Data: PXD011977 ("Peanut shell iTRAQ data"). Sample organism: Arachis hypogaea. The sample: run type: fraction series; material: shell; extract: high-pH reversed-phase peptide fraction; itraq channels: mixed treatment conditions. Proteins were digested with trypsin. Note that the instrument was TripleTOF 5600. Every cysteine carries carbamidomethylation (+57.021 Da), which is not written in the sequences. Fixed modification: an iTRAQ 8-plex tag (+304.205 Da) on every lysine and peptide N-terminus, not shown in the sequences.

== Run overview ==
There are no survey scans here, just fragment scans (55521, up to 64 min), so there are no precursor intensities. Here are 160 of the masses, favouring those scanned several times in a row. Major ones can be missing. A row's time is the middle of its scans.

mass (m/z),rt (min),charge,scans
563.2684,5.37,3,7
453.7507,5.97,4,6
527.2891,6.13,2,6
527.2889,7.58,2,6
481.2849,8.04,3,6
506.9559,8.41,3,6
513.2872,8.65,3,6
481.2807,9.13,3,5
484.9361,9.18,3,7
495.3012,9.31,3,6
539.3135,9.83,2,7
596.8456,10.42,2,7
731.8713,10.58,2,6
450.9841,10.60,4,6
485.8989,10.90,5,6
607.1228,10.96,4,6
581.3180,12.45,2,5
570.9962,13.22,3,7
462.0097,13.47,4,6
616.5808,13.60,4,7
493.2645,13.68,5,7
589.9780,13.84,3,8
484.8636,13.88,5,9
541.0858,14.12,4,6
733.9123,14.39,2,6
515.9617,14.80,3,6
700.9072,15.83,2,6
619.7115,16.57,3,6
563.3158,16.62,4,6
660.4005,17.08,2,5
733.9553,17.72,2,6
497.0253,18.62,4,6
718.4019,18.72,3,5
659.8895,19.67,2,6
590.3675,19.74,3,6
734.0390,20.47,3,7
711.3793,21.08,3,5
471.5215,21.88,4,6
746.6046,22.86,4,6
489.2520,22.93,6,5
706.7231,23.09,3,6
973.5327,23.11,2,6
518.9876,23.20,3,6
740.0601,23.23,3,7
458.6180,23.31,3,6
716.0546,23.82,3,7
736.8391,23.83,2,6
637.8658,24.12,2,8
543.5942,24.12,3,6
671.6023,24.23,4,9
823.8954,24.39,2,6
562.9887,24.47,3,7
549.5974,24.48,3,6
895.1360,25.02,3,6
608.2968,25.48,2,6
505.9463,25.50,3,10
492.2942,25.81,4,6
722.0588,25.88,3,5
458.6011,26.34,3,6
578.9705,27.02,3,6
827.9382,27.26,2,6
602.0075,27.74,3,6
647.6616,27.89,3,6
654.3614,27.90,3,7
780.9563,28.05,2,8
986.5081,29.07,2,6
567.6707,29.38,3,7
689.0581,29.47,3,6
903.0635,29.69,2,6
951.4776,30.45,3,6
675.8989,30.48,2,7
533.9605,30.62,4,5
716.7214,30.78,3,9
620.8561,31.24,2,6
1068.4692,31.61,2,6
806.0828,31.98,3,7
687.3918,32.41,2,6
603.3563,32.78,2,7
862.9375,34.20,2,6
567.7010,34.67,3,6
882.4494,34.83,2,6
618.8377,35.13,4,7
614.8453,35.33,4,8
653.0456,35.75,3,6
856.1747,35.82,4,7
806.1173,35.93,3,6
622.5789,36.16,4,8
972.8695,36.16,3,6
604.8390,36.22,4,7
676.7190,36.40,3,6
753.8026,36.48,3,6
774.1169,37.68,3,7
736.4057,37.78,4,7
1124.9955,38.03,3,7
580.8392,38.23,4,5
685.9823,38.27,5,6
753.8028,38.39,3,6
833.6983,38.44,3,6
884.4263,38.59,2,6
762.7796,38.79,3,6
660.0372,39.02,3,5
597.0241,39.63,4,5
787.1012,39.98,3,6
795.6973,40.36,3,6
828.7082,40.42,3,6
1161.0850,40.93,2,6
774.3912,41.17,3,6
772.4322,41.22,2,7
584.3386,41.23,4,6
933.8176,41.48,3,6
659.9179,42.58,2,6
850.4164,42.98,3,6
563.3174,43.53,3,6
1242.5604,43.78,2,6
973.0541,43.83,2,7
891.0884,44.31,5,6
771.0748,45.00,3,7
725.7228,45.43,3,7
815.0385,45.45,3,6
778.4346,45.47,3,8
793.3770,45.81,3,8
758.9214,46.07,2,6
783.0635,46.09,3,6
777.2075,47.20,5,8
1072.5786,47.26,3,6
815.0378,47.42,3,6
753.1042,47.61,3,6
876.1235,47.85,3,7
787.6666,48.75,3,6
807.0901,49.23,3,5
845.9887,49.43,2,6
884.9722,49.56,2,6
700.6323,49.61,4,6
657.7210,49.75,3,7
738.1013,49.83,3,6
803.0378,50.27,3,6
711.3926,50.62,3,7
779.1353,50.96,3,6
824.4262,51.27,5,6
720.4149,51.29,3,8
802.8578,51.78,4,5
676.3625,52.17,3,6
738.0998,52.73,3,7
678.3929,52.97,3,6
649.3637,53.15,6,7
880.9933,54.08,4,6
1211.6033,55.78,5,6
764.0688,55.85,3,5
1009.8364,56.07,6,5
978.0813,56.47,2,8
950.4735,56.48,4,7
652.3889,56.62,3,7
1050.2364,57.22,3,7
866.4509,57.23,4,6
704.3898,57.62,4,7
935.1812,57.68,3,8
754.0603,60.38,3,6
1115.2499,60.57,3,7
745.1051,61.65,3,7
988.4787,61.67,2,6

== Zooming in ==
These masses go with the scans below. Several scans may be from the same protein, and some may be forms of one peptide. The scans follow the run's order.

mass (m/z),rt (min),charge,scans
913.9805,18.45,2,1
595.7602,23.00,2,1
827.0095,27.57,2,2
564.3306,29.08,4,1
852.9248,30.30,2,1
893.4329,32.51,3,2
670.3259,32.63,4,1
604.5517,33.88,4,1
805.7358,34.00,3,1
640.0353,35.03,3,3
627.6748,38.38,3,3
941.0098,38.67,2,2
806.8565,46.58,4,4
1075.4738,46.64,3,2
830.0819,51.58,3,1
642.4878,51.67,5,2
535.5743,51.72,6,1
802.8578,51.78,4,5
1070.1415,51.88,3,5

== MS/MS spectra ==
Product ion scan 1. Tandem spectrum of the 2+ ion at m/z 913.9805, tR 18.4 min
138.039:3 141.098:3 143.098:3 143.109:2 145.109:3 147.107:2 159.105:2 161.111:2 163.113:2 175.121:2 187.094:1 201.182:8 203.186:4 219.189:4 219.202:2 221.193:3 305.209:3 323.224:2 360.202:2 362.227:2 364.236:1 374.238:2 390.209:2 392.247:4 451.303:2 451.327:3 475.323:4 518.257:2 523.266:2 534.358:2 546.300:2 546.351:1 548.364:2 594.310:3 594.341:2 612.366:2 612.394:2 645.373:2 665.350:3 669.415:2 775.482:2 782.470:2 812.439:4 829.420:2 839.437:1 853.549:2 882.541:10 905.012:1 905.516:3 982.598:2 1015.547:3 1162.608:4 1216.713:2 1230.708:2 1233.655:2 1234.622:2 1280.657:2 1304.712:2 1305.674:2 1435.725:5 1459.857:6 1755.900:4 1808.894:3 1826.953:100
Peak identities: y1 +R (175.121); y4 +GSA (390.209); y6 +GV (546.300); y7 +V (645.373); y11 (1015.547); y12 +F (1162.608); y13 +A (1233.655); y15 +MA (1435.725); b1 +S (392.247); b4 +MAA (665.350); b5 +F (812.439)
Candidate peptides:
* SMAAFNANAVGVGSAR - highly likely, 90%
Source protein: GB1/RHD3-type G domain-containing protein (Ahy_A03g011504, A0A445DQX3)

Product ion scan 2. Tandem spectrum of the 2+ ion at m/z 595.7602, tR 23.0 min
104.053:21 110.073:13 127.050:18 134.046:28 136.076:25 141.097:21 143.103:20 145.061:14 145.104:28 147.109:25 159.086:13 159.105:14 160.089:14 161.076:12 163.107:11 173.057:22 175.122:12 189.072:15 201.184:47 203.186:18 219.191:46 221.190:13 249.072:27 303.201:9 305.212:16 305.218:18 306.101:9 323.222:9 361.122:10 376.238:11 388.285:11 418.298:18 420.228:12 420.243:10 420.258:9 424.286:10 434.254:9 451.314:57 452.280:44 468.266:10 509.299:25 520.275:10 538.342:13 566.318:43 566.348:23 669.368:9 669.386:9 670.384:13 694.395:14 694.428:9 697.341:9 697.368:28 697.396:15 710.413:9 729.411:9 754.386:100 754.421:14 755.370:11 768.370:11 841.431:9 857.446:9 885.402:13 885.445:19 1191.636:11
Peak identities: y1 +D (134.046); y2 +D (249.072); b1 +F (452.280); b2 +G (509.299); b3 +G (566.318); b4 +M (697.368); b5 +G (754.386); a1 (424.286); a4 (669.368); imm M (104.053); intact tag (305.212)
Candidate peptides:
* FGGMGMGDD - almost certain, 99%
Source protein: Co-chaperone protein p23 (Ahy_A06g027034, A0A445CMF2)

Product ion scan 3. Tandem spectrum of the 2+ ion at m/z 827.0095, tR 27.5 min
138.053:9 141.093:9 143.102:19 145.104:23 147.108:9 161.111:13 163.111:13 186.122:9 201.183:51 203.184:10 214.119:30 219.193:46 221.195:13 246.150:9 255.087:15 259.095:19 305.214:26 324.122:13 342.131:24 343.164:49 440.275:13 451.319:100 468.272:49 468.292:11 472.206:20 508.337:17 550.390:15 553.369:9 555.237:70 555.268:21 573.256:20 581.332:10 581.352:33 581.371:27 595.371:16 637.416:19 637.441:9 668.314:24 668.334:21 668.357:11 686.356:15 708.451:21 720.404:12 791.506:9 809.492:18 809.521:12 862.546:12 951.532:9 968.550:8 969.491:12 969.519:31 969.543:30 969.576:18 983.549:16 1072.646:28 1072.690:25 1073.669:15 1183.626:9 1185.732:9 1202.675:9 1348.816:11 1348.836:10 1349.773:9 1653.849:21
Peak identities: y1 +K (451.319); y2 +G (508.337); y3 +S (595.371); y4 +I (708.451); y6 +GP (862.546); y8 +PL (1072.646); y9 +L (1185.732); b1 +Y (468.272); b2 +L (581.352); b4 +PL (791.506); a1 (440.275); a2 (553.369)
Candidate peptides:
* YLPLGPISGK - almost certain, 99%
Source protein: SH3 domain-containing protein (Ahy_B03g064569, A0A444ZZW2)

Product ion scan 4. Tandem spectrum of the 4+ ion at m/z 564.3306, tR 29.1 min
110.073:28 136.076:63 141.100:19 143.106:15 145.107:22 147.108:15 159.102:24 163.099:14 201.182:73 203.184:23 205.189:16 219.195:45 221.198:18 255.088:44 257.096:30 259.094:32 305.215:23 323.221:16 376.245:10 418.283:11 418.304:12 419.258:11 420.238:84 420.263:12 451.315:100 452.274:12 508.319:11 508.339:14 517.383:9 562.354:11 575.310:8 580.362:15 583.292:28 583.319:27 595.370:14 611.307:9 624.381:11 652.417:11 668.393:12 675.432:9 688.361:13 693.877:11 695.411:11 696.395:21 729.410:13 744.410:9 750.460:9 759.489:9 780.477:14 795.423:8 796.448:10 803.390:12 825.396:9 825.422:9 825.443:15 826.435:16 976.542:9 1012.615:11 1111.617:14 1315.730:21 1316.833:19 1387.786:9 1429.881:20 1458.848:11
Peak identities: y1 +K (451.315); y2 +G (508.339); y3 +S (595.370); y11 (1429.881); b1 +D (420.238); b2 +Y (583.292); b3 +L (696.395); b4 +E (825.422); b10-NH3++ (729.410); a3 (668.393); imm Y (136.076)
Candidate peptides:
* DYLELALRPVQGSGK - almost certain, 99%
Source protein: GB1/RHD3-type G domain-containing protein (Ahy_A03g011504, A0A445DQX3)

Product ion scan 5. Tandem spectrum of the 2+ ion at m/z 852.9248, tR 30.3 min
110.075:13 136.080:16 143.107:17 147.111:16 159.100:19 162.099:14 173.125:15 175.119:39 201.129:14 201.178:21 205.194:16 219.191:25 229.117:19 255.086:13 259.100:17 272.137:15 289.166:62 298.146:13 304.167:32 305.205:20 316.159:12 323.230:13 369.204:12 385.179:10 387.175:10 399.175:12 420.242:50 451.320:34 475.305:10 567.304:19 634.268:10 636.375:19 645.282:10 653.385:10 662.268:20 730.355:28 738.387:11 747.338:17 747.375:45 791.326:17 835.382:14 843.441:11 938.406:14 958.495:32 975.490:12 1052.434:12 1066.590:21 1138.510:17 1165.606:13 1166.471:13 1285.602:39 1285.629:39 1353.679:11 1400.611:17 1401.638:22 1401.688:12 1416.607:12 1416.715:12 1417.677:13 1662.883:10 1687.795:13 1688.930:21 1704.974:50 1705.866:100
Peak identities: y1 +R (175.119); y2 +N (289.166); y5 +TED (634.268); y6 +L (747.375); y8 +LD (975.490); y10 +FY (1285.602); b1 +D (420.242); b2 +F (567.304); b4 +YL (843.441); b5 +D (958.495); y2-NH3 (272.137)
Candidate peptides:
* DFYLDLTEDNR - almost certain, 99%
Source protein: GB1/RHD3-type G domain-containing protein (Ahy_A03g011504, A0A445DQX3)

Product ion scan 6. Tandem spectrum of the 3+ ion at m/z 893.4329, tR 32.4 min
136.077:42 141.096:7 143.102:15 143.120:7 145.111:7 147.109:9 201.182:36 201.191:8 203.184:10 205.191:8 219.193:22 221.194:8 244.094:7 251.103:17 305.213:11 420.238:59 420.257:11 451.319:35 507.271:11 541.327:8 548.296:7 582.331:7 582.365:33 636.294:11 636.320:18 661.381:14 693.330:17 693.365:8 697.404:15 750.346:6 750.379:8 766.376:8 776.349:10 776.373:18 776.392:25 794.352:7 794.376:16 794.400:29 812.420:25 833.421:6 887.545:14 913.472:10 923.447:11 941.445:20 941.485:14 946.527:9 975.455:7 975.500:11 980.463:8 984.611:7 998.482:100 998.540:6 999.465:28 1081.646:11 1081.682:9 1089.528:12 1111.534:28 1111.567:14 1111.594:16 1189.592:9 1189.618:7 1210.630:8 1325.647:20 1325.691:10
Peak identities: y1 +K (451.319); y2 +M (582.365); y4 +DD (812.420); y6 +NY (1089.528); b1 +D (420.238); b2 +S (507.271); b3 +E (636.320); b4 +G (693.330); b5 +T (794.376); b6 +F (941.445); b7 +G (998.482); b8 +I (1111.567); b9 +V (1210.630); b10 +D (1325.647); y4-H2O (794.400); b5-H2O (776.373); b6-H2O (923.447); b7-H2O (980.463); imm Y (136.077); intact tag (305.213)
Candidate peptides:
* DSEGTFGIVDYTNYDDMK - almost certain, 99%
Source protein: RRM domain-containing protein (Ahy_B10g103849, A0A444X486)

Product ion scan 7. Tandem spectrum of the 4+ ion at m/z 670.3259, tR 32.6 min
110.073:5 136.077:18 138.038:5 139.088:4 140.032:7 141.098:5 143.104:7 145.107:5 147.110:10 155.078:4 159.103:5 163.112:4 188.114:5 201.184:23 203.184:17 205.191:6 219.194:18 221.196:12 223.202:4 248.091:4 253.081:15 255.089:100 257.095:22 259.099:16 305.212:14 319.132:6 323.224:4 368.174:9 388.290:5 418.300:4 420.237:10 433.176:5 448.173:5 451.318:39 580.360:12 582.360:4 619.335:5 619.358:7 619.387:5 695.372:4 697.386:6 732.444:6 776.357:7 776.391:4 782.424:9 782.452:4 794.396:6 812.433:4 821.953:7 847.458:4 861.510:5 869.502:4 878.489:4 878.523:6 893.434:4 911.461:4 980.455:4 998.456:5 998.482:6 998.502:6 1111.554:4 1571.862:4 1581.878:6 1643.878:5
Same neutral mass as scan 6, at another charge and at about the same time. Recurring here: scan 6's b1, b7, b8, y1 and y2.
Peak identities: y1 +K (451.318); y2 +M (582.360); y3 +D (697.386); b1 +D (420.237); b5 (794.396); b7 +FG (998.482); b8 +I (1111.554); b7-H2O (980.455); prec+++ (893.434); imm Y (136.077); intact tag (305.212)
Candidate peptides:
* DSEGTFGIVDYTNYDDMK - highly likely, 90%
Source protein: RRM domain-containing protein (Ahy_B10g103849, A0A444X486)

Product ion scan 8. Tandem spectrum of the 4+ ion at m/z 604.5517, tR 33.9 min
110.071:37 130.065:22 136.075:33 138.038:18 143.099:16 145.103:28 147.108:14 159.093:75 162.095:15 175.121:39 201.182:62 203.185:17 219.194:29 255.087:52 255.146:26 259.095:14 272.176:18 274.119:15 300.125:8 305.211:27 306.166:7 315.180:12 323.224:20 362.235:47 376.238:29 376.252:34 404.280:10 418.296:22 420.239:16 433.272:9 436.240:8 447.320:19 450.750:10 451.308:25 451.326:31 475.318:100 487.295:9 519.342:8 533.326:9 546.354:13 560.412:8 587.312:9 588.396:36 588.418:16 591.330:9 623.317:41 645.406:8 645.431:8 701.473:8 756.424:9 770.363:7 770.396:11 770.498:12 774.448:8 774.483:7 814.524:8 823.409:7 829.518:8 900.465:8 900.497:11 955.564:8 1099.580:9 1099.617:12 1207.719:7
Peak identities: y1 +R (175.121); y2 +P (272.176); y5 +STY (623.317); y6 +F (770.396); b1 +G (362.235); b2 +L (475.318); b3 +I (588.396); b4 +G (645.431); b8 (1099.617); b12++ (823.409); y2-NH3 (255.146); b6-H2O (829.518); a2 (447.320); a3 (560.412); imm H (110.071); imm Y (136.075); imm W (159.093)
Candidate peptides:
* GLIGTTHDWCEAFSTYPR - almost certain, 99%
Source protein: Methyltransferase (Ahy_A09g043400, A0A445BI49)

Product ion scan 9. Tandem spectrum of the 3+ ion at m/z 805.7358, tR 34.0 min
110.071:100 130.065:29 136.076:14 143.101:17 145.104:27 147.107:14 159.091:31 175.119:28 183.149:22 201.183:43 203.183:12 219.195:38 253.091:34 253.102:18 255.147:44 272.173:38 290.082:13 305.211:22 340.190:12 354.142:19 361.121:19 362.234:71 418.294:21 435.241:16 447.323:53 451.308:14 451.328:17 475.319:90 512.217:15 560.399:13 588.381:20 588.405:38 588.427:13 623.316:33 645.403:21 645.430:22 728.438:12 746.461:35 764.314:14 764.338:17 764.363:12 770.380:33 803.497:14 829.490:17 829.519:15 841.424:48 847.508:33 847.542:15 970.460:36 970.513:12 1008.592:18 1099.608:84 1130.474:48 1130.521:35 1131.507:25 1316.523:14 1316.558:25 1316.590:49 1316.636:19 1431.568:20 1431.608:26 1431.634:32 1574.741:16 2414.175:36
Same neutral mass as scan 8, in a different charge state and at about the same time. Recurring here: that scan's b2, b3, b4, b8, y1, y2, y5 and y6.
Peak identities: y1 +R (175.119); y2 +P (272.173); y3 +Y (435.241); y5 +ST (623.316); y6 +F (770.380); y7 +A (841.424); y8 +E (970.460); y9 +C (1130.474); y10 +W (1316.558); y11 +D (1431.608); b1 +G (362.234); b2 +L (475.319); b3 +I (588.405); b4 +G (645.430); b5 +T (746.461); b6 +T (847.508); b8 +HD (1099.608); b11 +WCE (1574.741); y2-NH3 (255.147); b6-H2O (829.519); a2 (447.323); a3 (560.399); internal HD (253.091); internal CE (290.082); internal THD (354.142); internal CEA (361.121); imm H (110.071); imm Y (136.076); imm W (159.091); intact tag (305.211)
Candidate peptides:
* GLIGTTHDWCEAFSTYPR - almost certain, 99%
Source protein: Methyltransferase (Ahy_A09g043400, A0A445BI49)

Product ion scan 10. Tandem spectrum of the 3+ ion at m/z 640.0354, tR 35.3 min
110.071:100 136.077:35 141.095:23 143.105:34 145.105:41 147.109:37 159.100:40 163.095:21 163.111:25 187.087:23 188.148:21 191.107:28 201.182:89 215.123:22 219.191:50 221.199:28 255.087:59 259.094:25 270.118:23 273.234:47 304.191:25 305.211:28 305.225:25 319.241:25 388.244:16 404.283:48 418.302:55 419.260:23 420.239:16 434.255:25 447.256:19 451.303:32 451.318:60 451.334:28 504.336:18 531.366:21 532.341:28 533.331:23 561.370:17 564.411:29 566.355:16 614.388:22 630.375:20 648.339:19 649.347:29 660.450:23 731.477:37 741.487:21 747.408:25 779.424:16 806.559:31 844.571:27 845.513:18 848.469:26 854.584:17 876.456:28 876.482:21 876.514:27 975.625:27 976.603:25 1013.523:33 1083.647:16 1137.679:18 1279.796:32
Peak identities: y1 +K (451.318); y2 +L (564.411); b1 +V (404.283); b2 +E (533.331); b3 +D (648.339); b4 +V (747.408); b5 +E (876.456); b6 +H (1013.523); a5 (848.469); imm H (110.071); intact tag (305.211)
Candidate peptides:
* VEDVEHVLELK - highly likely, 90%
Source protein: 3-dehydroquinate synthase (Ahy_A10g047701, A0A445B392)

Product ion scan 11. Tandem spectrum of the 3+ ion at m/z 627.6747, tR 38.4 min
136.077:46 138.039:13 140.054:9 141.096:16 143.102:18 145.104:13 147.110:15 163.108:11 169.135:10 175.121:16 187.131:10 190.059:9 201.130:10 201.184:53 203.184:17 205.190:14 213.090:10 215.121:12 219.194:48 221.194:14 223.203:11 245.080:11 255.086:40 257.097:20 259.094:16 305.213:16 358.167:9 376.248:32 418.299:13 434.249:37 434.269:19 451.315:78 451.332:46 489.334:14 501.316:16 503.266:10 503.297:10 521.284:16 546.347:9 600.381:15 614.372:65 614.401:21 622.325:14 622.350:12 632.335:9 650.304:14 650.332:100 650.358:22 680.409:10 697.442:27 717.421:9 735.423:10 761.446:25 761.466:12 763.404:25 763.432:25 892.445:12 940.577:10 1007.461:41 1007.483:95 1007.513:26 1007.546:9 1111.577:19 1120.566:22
Peak identities: y1 +K (451.315); y2 +Y (614.372); y3 +F (761.446); b1 +E (434.249); b2 +S (521.284); b3 +E (650.332); b4 +I (763.404); b5 +E (892.445); b6 +D (1007.483); b7 +L (1120.566); b2-H2O (503.266); a3 (622.325); imm Y (136.077); intact tag (305.213)
Candidate peptides:
* ESEIEDLFYK - almost certain, 99%
Source protein: RRM domain-containing protein (Ahy_B10g103849, A0A444X486)

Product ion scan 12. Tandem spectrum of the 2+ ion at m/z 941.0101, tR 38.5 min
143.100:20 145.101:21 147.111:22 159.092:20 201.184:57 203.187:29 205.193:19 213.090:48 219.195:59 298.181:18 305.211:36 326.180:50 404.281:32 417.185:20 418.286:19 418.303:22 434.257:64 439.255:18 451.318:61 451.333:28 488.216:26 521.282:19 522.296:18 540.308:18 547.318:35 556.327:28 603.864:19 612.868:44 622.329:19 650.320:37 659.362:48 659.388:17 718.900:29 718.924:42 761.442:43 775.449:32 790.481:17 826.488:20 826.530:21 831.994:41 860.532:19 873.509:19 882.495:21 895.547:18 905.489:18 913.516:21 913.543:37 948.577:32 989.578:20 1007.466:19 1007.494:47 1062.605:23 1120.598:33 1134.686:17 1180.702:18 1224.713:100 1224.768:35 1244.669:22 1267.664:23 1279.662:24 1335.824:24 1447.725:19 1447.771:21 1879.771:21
The same neutral mass as scan 11, in a different charge state and at about the same time. Recurring here: that scan's b1, b2, b3, b6, y1 and y3.
Peak identities: y1 +K (451.318); y3 +FY (761.442); y5 +DL (989.578); y9 (1447.771); b1 +E (434.257); b2 +S (521.282); b3 +E (650.320); b6 +IED (1007.494); a3 (622.329); intact tag (305.211)
Candidate peptides:
* ESEIEDLFYK - almost certain, 99%
Source protein: RRM domain-containing protein (Ahy_B10g103849, A0A444X486)

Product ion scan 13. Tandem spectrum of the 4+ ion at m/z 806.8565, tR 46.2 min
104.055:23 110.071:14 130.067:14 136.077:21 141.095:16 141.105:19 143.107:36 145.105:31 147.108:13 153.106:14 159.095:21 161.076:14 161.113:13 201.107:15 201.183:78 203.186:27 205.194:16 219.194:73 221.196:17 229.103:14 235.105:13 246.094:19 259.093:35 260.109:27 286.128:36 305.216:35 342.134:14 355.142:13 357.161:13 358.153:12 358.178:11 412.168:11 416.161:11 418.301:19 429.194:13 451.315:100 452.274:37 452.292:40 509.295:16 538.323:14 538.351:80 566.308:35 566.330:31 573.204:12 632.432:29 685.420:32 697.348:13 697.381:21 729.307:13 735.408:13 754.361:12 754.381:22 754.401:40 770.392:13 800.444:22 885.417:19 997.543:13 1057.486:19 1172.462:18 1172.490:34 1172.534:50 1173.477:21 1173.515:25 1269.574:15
Peak identities: y1 +K (451.315); y2 +S (538.351); y3 +F (685.420); y4 +D (800.444); b1 +F (452.274); b2 +G (509.295); b3 +G (566.330); b5 +MG (754.381); b6 +M (885.417); b8 +GD (1057.486); b9 +D (1172.490); b10 +P (1269.574); a3 (538.323); imm M (104.055)
Candidate peptides:
* FGGMGMGDDPMGAMGAMGGMGGM(ox)DFSK - less likely, 25%
* FGGMGMGDDPMGAMGAMGGM(ox)GGMDFSK - less likely, 25%
* FGGMGMGDDPMGAMGAM(ox)GGMGGMDFSK - less likely, 15%
* FGGMGMGDDPMGAM(ox)GAMGGMGGMDFSK - less likely, 15%
The doubt is over which residue is modified.
Source protein: Co-chaperone protein p23 (Ahy_A06g027034, A0A445CMF2)

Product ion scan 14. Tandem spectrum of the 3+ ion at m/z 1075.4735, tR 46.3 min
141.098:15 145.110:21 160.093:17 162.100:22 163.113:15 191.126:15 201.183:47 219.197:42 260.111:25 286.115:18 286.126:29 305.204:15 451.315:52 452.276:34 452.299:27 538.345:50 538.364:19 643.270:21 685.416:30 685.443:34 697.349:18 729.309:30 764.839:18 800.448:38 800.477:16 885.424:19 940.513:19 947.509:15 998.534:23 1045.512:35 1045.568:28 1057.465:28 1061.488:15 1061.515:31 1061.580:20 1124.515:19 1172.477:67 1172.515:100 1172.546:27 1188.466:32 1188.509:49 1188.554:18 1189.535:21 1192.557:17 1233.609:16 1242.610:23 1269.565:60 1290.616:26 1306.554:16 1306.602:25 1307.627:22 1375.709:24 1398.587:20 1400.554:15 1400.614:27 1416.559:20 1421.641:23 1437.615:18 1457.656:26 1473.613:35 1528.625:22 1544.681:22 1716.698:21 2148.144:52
Peak identities: y1 +K (451.315); y2 +S (538.345); y3 +F (685.416); y4 +D (800.448); y7 +GGM(ox) (1061.515); y8 +M (1192.557); y10 +GG (1306.602); y11 +M (1437.615); b1 +F (452.276); b4 +GGM (697.349); b6 +GM (885.424); b8 +GD (1057.465); b9 +D (1172.515); b10 +P (1269.565); b11 +M (1400.614); b13 +GA (1528.625); b15 +MG (1716.698); y10-CH4SO (1242.610)
Candidate peptides:
* FGGMGMGDDPMGAMGAMGGMGGM(ox)DFSK - about even, 60%
* FGGMGMGDDPMGAMGAMGGM(ox)GGMDFSK - less likely, 30%
* FGGMGMGDDPMGAM(ox)GAMGGMGGMDFSK - less likely, 5%
The doubt is over which residue is modified.
Source protein: Co-chaperone protein p23 (Ahy_A06g027034, A0A445CMF2)

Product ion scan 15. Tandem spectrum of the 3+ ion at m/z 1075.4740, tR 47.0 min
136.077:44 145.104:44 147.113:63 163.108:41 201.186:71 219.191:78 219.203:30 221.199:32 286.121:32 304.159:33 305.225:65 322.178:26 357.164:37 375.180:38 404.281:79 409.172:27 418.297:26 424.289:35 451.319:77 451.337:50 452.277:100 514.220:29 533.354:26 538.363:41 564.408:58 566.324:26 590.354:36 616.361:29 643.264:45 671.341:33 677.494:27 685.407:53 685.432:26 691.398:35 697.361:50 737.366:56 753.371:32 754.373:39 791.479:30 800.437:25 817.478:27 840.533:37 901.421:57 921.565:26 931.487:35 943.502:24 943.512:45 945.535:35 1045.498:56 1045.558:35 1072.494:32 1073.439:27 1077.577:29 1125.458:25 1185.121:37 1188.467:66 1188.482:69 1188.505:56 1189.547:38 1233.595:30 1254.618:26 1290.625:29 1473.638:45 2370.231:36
Relative to scan 2, this peptide measures about 2033.89 Da heavier. The peaks in common include that scan's b1, b3, b4 and b5.
Peak identities: y1 +K (451.319); y3 +FS (685.407); y4 +D (800.437); y5 +M (931.487); y9 (1233.595); y10 +G (1290.625); b1 +F (452.277); b3 +GG (566.324); b4 +M (697.361); b5 +G (754.373); b6 +M(ox) (901.421); b9 +GDD (1188.505); b12 +PMG (1473.638); y20-NH3++ (1125.458); a1 (424.289); internal PMG (286.121)
Candidate peptides:
* FGGMGM(ox)GDDPMGAMGAMGGMGGMDFSK - almost certain, 98%
Source protein: Co-chaperone protein p23 (Ahy_A06g027034, A0A445CMF2)

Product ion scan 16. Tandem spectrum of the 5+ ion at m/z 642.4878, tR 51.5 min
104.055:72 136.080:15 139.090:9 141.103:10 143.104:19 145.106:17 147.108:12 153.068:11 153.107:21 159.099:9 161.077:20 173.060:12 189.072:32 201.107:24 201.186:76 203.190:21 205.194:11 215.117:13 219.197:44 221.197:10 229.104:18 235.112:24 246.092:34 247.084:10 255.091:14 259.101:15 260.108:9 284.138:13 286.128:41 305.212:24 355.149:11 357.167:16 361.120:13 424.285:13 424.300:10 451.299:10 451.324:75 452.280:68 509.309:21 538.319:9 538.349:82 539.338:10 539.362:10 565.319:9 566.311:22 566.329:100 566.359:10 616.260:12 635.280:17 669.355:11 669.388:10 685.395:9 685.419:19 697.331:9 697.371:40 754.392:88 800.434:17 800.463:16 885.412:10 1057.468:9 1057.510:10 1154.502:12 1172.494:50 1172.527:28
Relative to scan 15, this peptide measures about 16.00 Da lighter. Recurring here: scan 15's b1, b3, b4, y1, y3 and y4. Moved by the same mass: that scan's b6 to 885.412, b9 to 1172.494.
Peak identities: y1 +K (451.324); y2 +S (538.349); y3 +F (685.419); y4 +D (800.434); b1 +F (452.280); b2 +G (509.309); b3 +G (566.329); b4 +M (697.371); b5 +G (754.392); b6 +M (885.412); b8 +GD (1057.468); b9 +D (1172.494); b9-H2O (1154.502); a1 (424.285); a3 (538.319); internal GGM (246.092); internal MGA (260.108); internal GMGD (361.120); imm M (104.055); intact tag (305.212)
Candidate peptides:
* FGGMGMGDDPMGAMGAMGGMGGMDFSK - highly likely, 90%
Source protein: Co-chaperone protein p23 (Ahy_A06g027034, A0A445CMF2)

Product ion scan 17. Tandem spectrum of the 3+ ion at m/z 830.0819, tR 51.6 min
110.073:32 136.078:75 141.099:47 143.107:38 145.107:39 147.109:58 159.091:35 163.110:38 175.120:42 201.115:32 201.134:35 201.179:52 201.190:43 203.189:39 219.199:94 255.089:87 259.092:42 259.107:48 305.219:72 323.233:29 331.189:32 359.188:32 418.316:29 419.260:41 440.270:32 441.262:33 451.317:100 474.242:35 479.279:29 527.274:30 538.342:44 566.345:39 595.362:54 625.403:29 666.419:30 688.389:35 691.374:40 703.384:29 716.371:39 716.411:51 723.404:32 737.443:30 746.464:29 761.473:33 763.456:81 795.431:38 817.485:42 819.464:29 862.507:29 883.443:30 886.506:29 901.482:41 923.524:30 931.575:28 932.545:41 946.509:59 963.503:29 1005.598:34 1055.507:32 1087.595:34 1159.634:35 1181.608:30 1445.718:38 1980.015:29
Peak identities: none
Candidate peptides: not identified

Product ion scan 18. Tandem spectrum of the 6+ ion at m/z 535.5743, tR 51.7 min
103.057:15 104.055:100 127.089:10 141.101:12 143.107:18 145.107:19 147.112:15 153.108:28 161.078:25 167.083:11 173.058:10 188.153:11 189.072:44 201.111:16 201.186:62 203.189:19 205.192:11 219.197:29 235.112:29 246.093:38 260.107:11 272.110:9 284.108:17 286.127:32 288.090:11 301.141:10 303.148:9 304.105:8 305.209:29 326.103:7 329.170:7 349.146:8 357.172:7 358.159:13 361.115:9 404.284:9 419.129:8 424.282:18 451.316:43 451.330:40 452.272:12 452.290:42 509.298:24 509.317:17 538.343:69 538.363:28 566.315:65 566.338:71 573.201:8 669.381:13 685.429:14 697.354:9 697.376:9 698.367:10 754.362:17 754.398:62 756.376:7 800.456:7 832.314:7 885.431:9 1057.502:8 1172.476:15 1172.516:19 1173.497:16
The same neutral mass as scan 16, at another charge and at about the same time. Shared peaks include scan 16's b3, b4, b5, b6, b9, y1, y2 and y3.
Peak identities: y1 +K (451.316); y2 +S (538.343); y3 +F (685.429); y4 +D (800.456); b1 +F (452.290); b2 +G (509.298); b3 +G (566.315); b4 +M (697.354); b5 +G (754.398); b6 +M (885.431); b9 +GDD (1172.516); a1 (424.282); internal GGM (246.093); internal MGA (260.107); imm M (104.055)
Candidate peptides:
* FGGMGMGDDPMGAMGAMGGMGGMDFSK - highly likely, 90%
Source protein: Co-chaperone protein p23 (Ahy_A06g027034, A0A445CMF2)

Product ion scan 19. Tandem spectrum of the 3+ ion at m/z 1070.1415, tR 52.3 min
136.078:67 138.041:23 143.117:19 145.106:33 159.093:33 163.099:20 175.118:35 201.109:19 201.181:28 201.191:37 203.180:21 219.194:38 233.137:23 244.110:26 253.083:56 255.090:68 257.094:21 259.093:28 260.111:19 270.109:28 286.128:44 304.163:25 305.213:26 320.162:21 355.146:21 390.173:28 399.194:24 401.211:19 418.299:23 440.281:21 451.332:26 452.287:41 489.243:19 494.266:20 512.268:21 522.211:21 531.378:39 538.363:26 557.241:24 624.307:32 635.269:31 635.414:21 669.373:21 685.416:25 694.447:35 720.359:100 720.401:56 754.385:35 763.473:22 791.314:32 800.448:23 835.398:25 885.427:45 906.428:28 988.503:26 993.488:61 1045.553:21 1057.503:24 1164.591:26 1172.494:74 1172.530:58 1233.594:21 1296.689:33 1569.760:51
The same neutral mass as scan 16, at another charge. The peaks in common include that scan's b1, b5, b6, b9, y3 and y4.
Peak identities: y3 +FSK (685.416); y4 +D (800.448); y6 +GM (988.503); y9 +GMG (1233.594); b1 +F (452.287); b5 (754.385); b6 +M (885.427); b9 +GDD (1172.494); intact tag (305.213)
Candidate peptides:
* FGGMGMGDDPMGAMGAMGGMGGMDFSK - highly likely, 90%
Source protein: Co-chaperone protein p23 (Ahy_A06g027034, A0A445CMF2)

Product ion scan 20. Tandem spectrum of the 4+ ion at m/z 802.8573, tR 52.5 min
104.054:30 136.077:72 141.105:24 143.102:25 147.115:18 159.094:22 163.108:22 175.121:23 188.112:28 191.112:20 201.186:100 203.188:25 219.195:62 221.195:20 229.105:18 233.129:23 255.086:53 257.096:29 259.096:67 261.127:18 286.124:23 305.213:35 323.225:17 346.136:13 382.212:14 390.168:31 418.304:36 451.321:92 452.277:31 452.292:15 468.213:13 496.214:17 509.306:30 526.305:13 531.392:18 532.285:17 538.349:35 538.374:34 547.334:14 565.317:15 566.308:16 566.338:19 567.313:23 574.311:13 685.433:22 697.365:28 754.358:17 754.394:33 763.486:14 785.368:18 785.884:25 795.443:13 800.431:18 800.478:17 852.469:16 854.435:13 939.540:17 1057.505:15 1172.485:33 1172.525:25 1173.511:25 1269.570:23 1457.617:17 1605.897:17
Same neutral mass as scan 18, at another charge. Recurring here: that scan's b2, b4, b5, y1 and y2.
Peak identities: y1 +K (451.321); y2 +S (538.349); y4 +DF (800.431); b1 +F (452.277); b2 +G (509.306); b4 +GM (697.365); b5 +G (754.394); b9 (1172.485); b10 +P (1269.570); b12 +MG (1457.617); internal PMG (286.124); imm M (104.054); intact tag (305.213)
Candidate peptides:
* FGGMGMGDDPMGAMGAMGGMGGMDFSK - highly likely, 90%
Source protein: Co-chaperone protein p23 (Ahy_A06g027034, A0A445CMF2)

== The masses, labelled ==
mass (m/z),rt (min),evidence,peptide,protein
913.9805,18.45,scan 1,SMAAFNANAVGVGSAR,GB1/RHD3-type G domain-containing protein (A0A445DQX3)
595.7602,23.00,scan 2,FGGMGMGDD,Co-chaperone protein p23 (A0A445CMF2)
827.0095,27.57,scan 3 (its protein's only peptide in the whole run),YLPLGPISGK,SH3 domain-containing protein (A0A444ZZW2) (rests on one peptide)
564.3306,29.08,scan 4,DYLELALRPVQGSGK,GB1/RHD3-type G domain-containing protein (A0A445DQX3)
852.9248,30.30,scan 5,DFYLDLTEDNR,GB1/RHD3-type G domain-containing protein (A0A445DQX3)
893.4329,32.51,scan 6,DSEGTFGIVDYTNYDDMK,RRM domain-containing protein (A0A444X486)
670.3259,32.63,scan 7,DSEGTFGIVDYTNYDDMK,RRM domain-containing protein (A0A444X486)
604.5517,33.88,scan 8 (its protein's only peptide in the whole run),GLIGTTHDWCEAFSTYPR,Methyltransferase (A0A445BI49) (rests on one peptide)
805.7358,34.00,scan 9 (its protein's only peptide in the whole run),GLIGTTHDWCEAFSTYPR,Methyltransferase (A0A445BI49) (rests on one peptide)
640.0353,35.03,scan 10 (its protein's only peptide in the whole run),VEDVEHVLELK,3-dehydroquinate synthase (A0A445B392) (rests on one peptide)
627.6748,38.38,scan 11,ESEIEDLFYK,RRM domain-containing protein (A0A444X486)
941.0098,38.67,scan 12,ESEIEDLFYK,RRM domain-containing protein (A0A444X486)
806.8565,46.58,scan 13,FGGMGMGDDPMGAMGAMGGMGGM(ox)DFSK (site uncertain),Co-chaperone protein p23 (A0A445CMF2)
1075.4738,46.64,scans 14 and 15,FGGMGM(ox)GDDPMGAMGAMGGMGGMDFSK,Co-chaperone protein p23 (A0A445CMF2)
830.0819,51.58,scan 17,unknown,-
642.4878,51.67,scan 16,FGGMGMGDDPMGAMGAMGGMGGMDFSK,Co-chaperone protein p23 (A0A445CMF2)
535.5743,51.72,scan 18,FGGMGMGDDPMGAMGAMGGMGGMDFSK,Co-chaperone protein p23 (A0A445CMF2)
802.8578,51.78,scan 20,FGGMGMGDDPMGAMGAMGGMGGMDFSK,Co-chaperone protein p23 (A0A445CMF2)
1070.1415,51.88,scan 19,FGGMGMGDDPMGAMGAMGGMGGMDFSK,Co-chaperone protein p23 (A0A445CMF2)

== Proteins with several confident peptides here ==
- Scans 1, 4 and 5: 3 peptides of GB1/RHD3-type G domain-containing protein (Ahy_A03g011504, A0A445DQX3). These scans cover residues 211-221, 227-241 and 388-403 of its 1060 residues.
- Scans 2, 13, 14, 15, 16, 18, 19 and 20: 2 peptides of Co-chaperone protein p23 (Ahy_A06g027034, A0A445CMF2). These scans cover residues 130-156 of its 207 residues.
- Scans 6, 7, 11 and 12: 2 peptides of RRM domain-containing protein (Ahy_B10g103849, A0A444X486). These scans cover residues 20-29 and 151-168 of its 258 residues.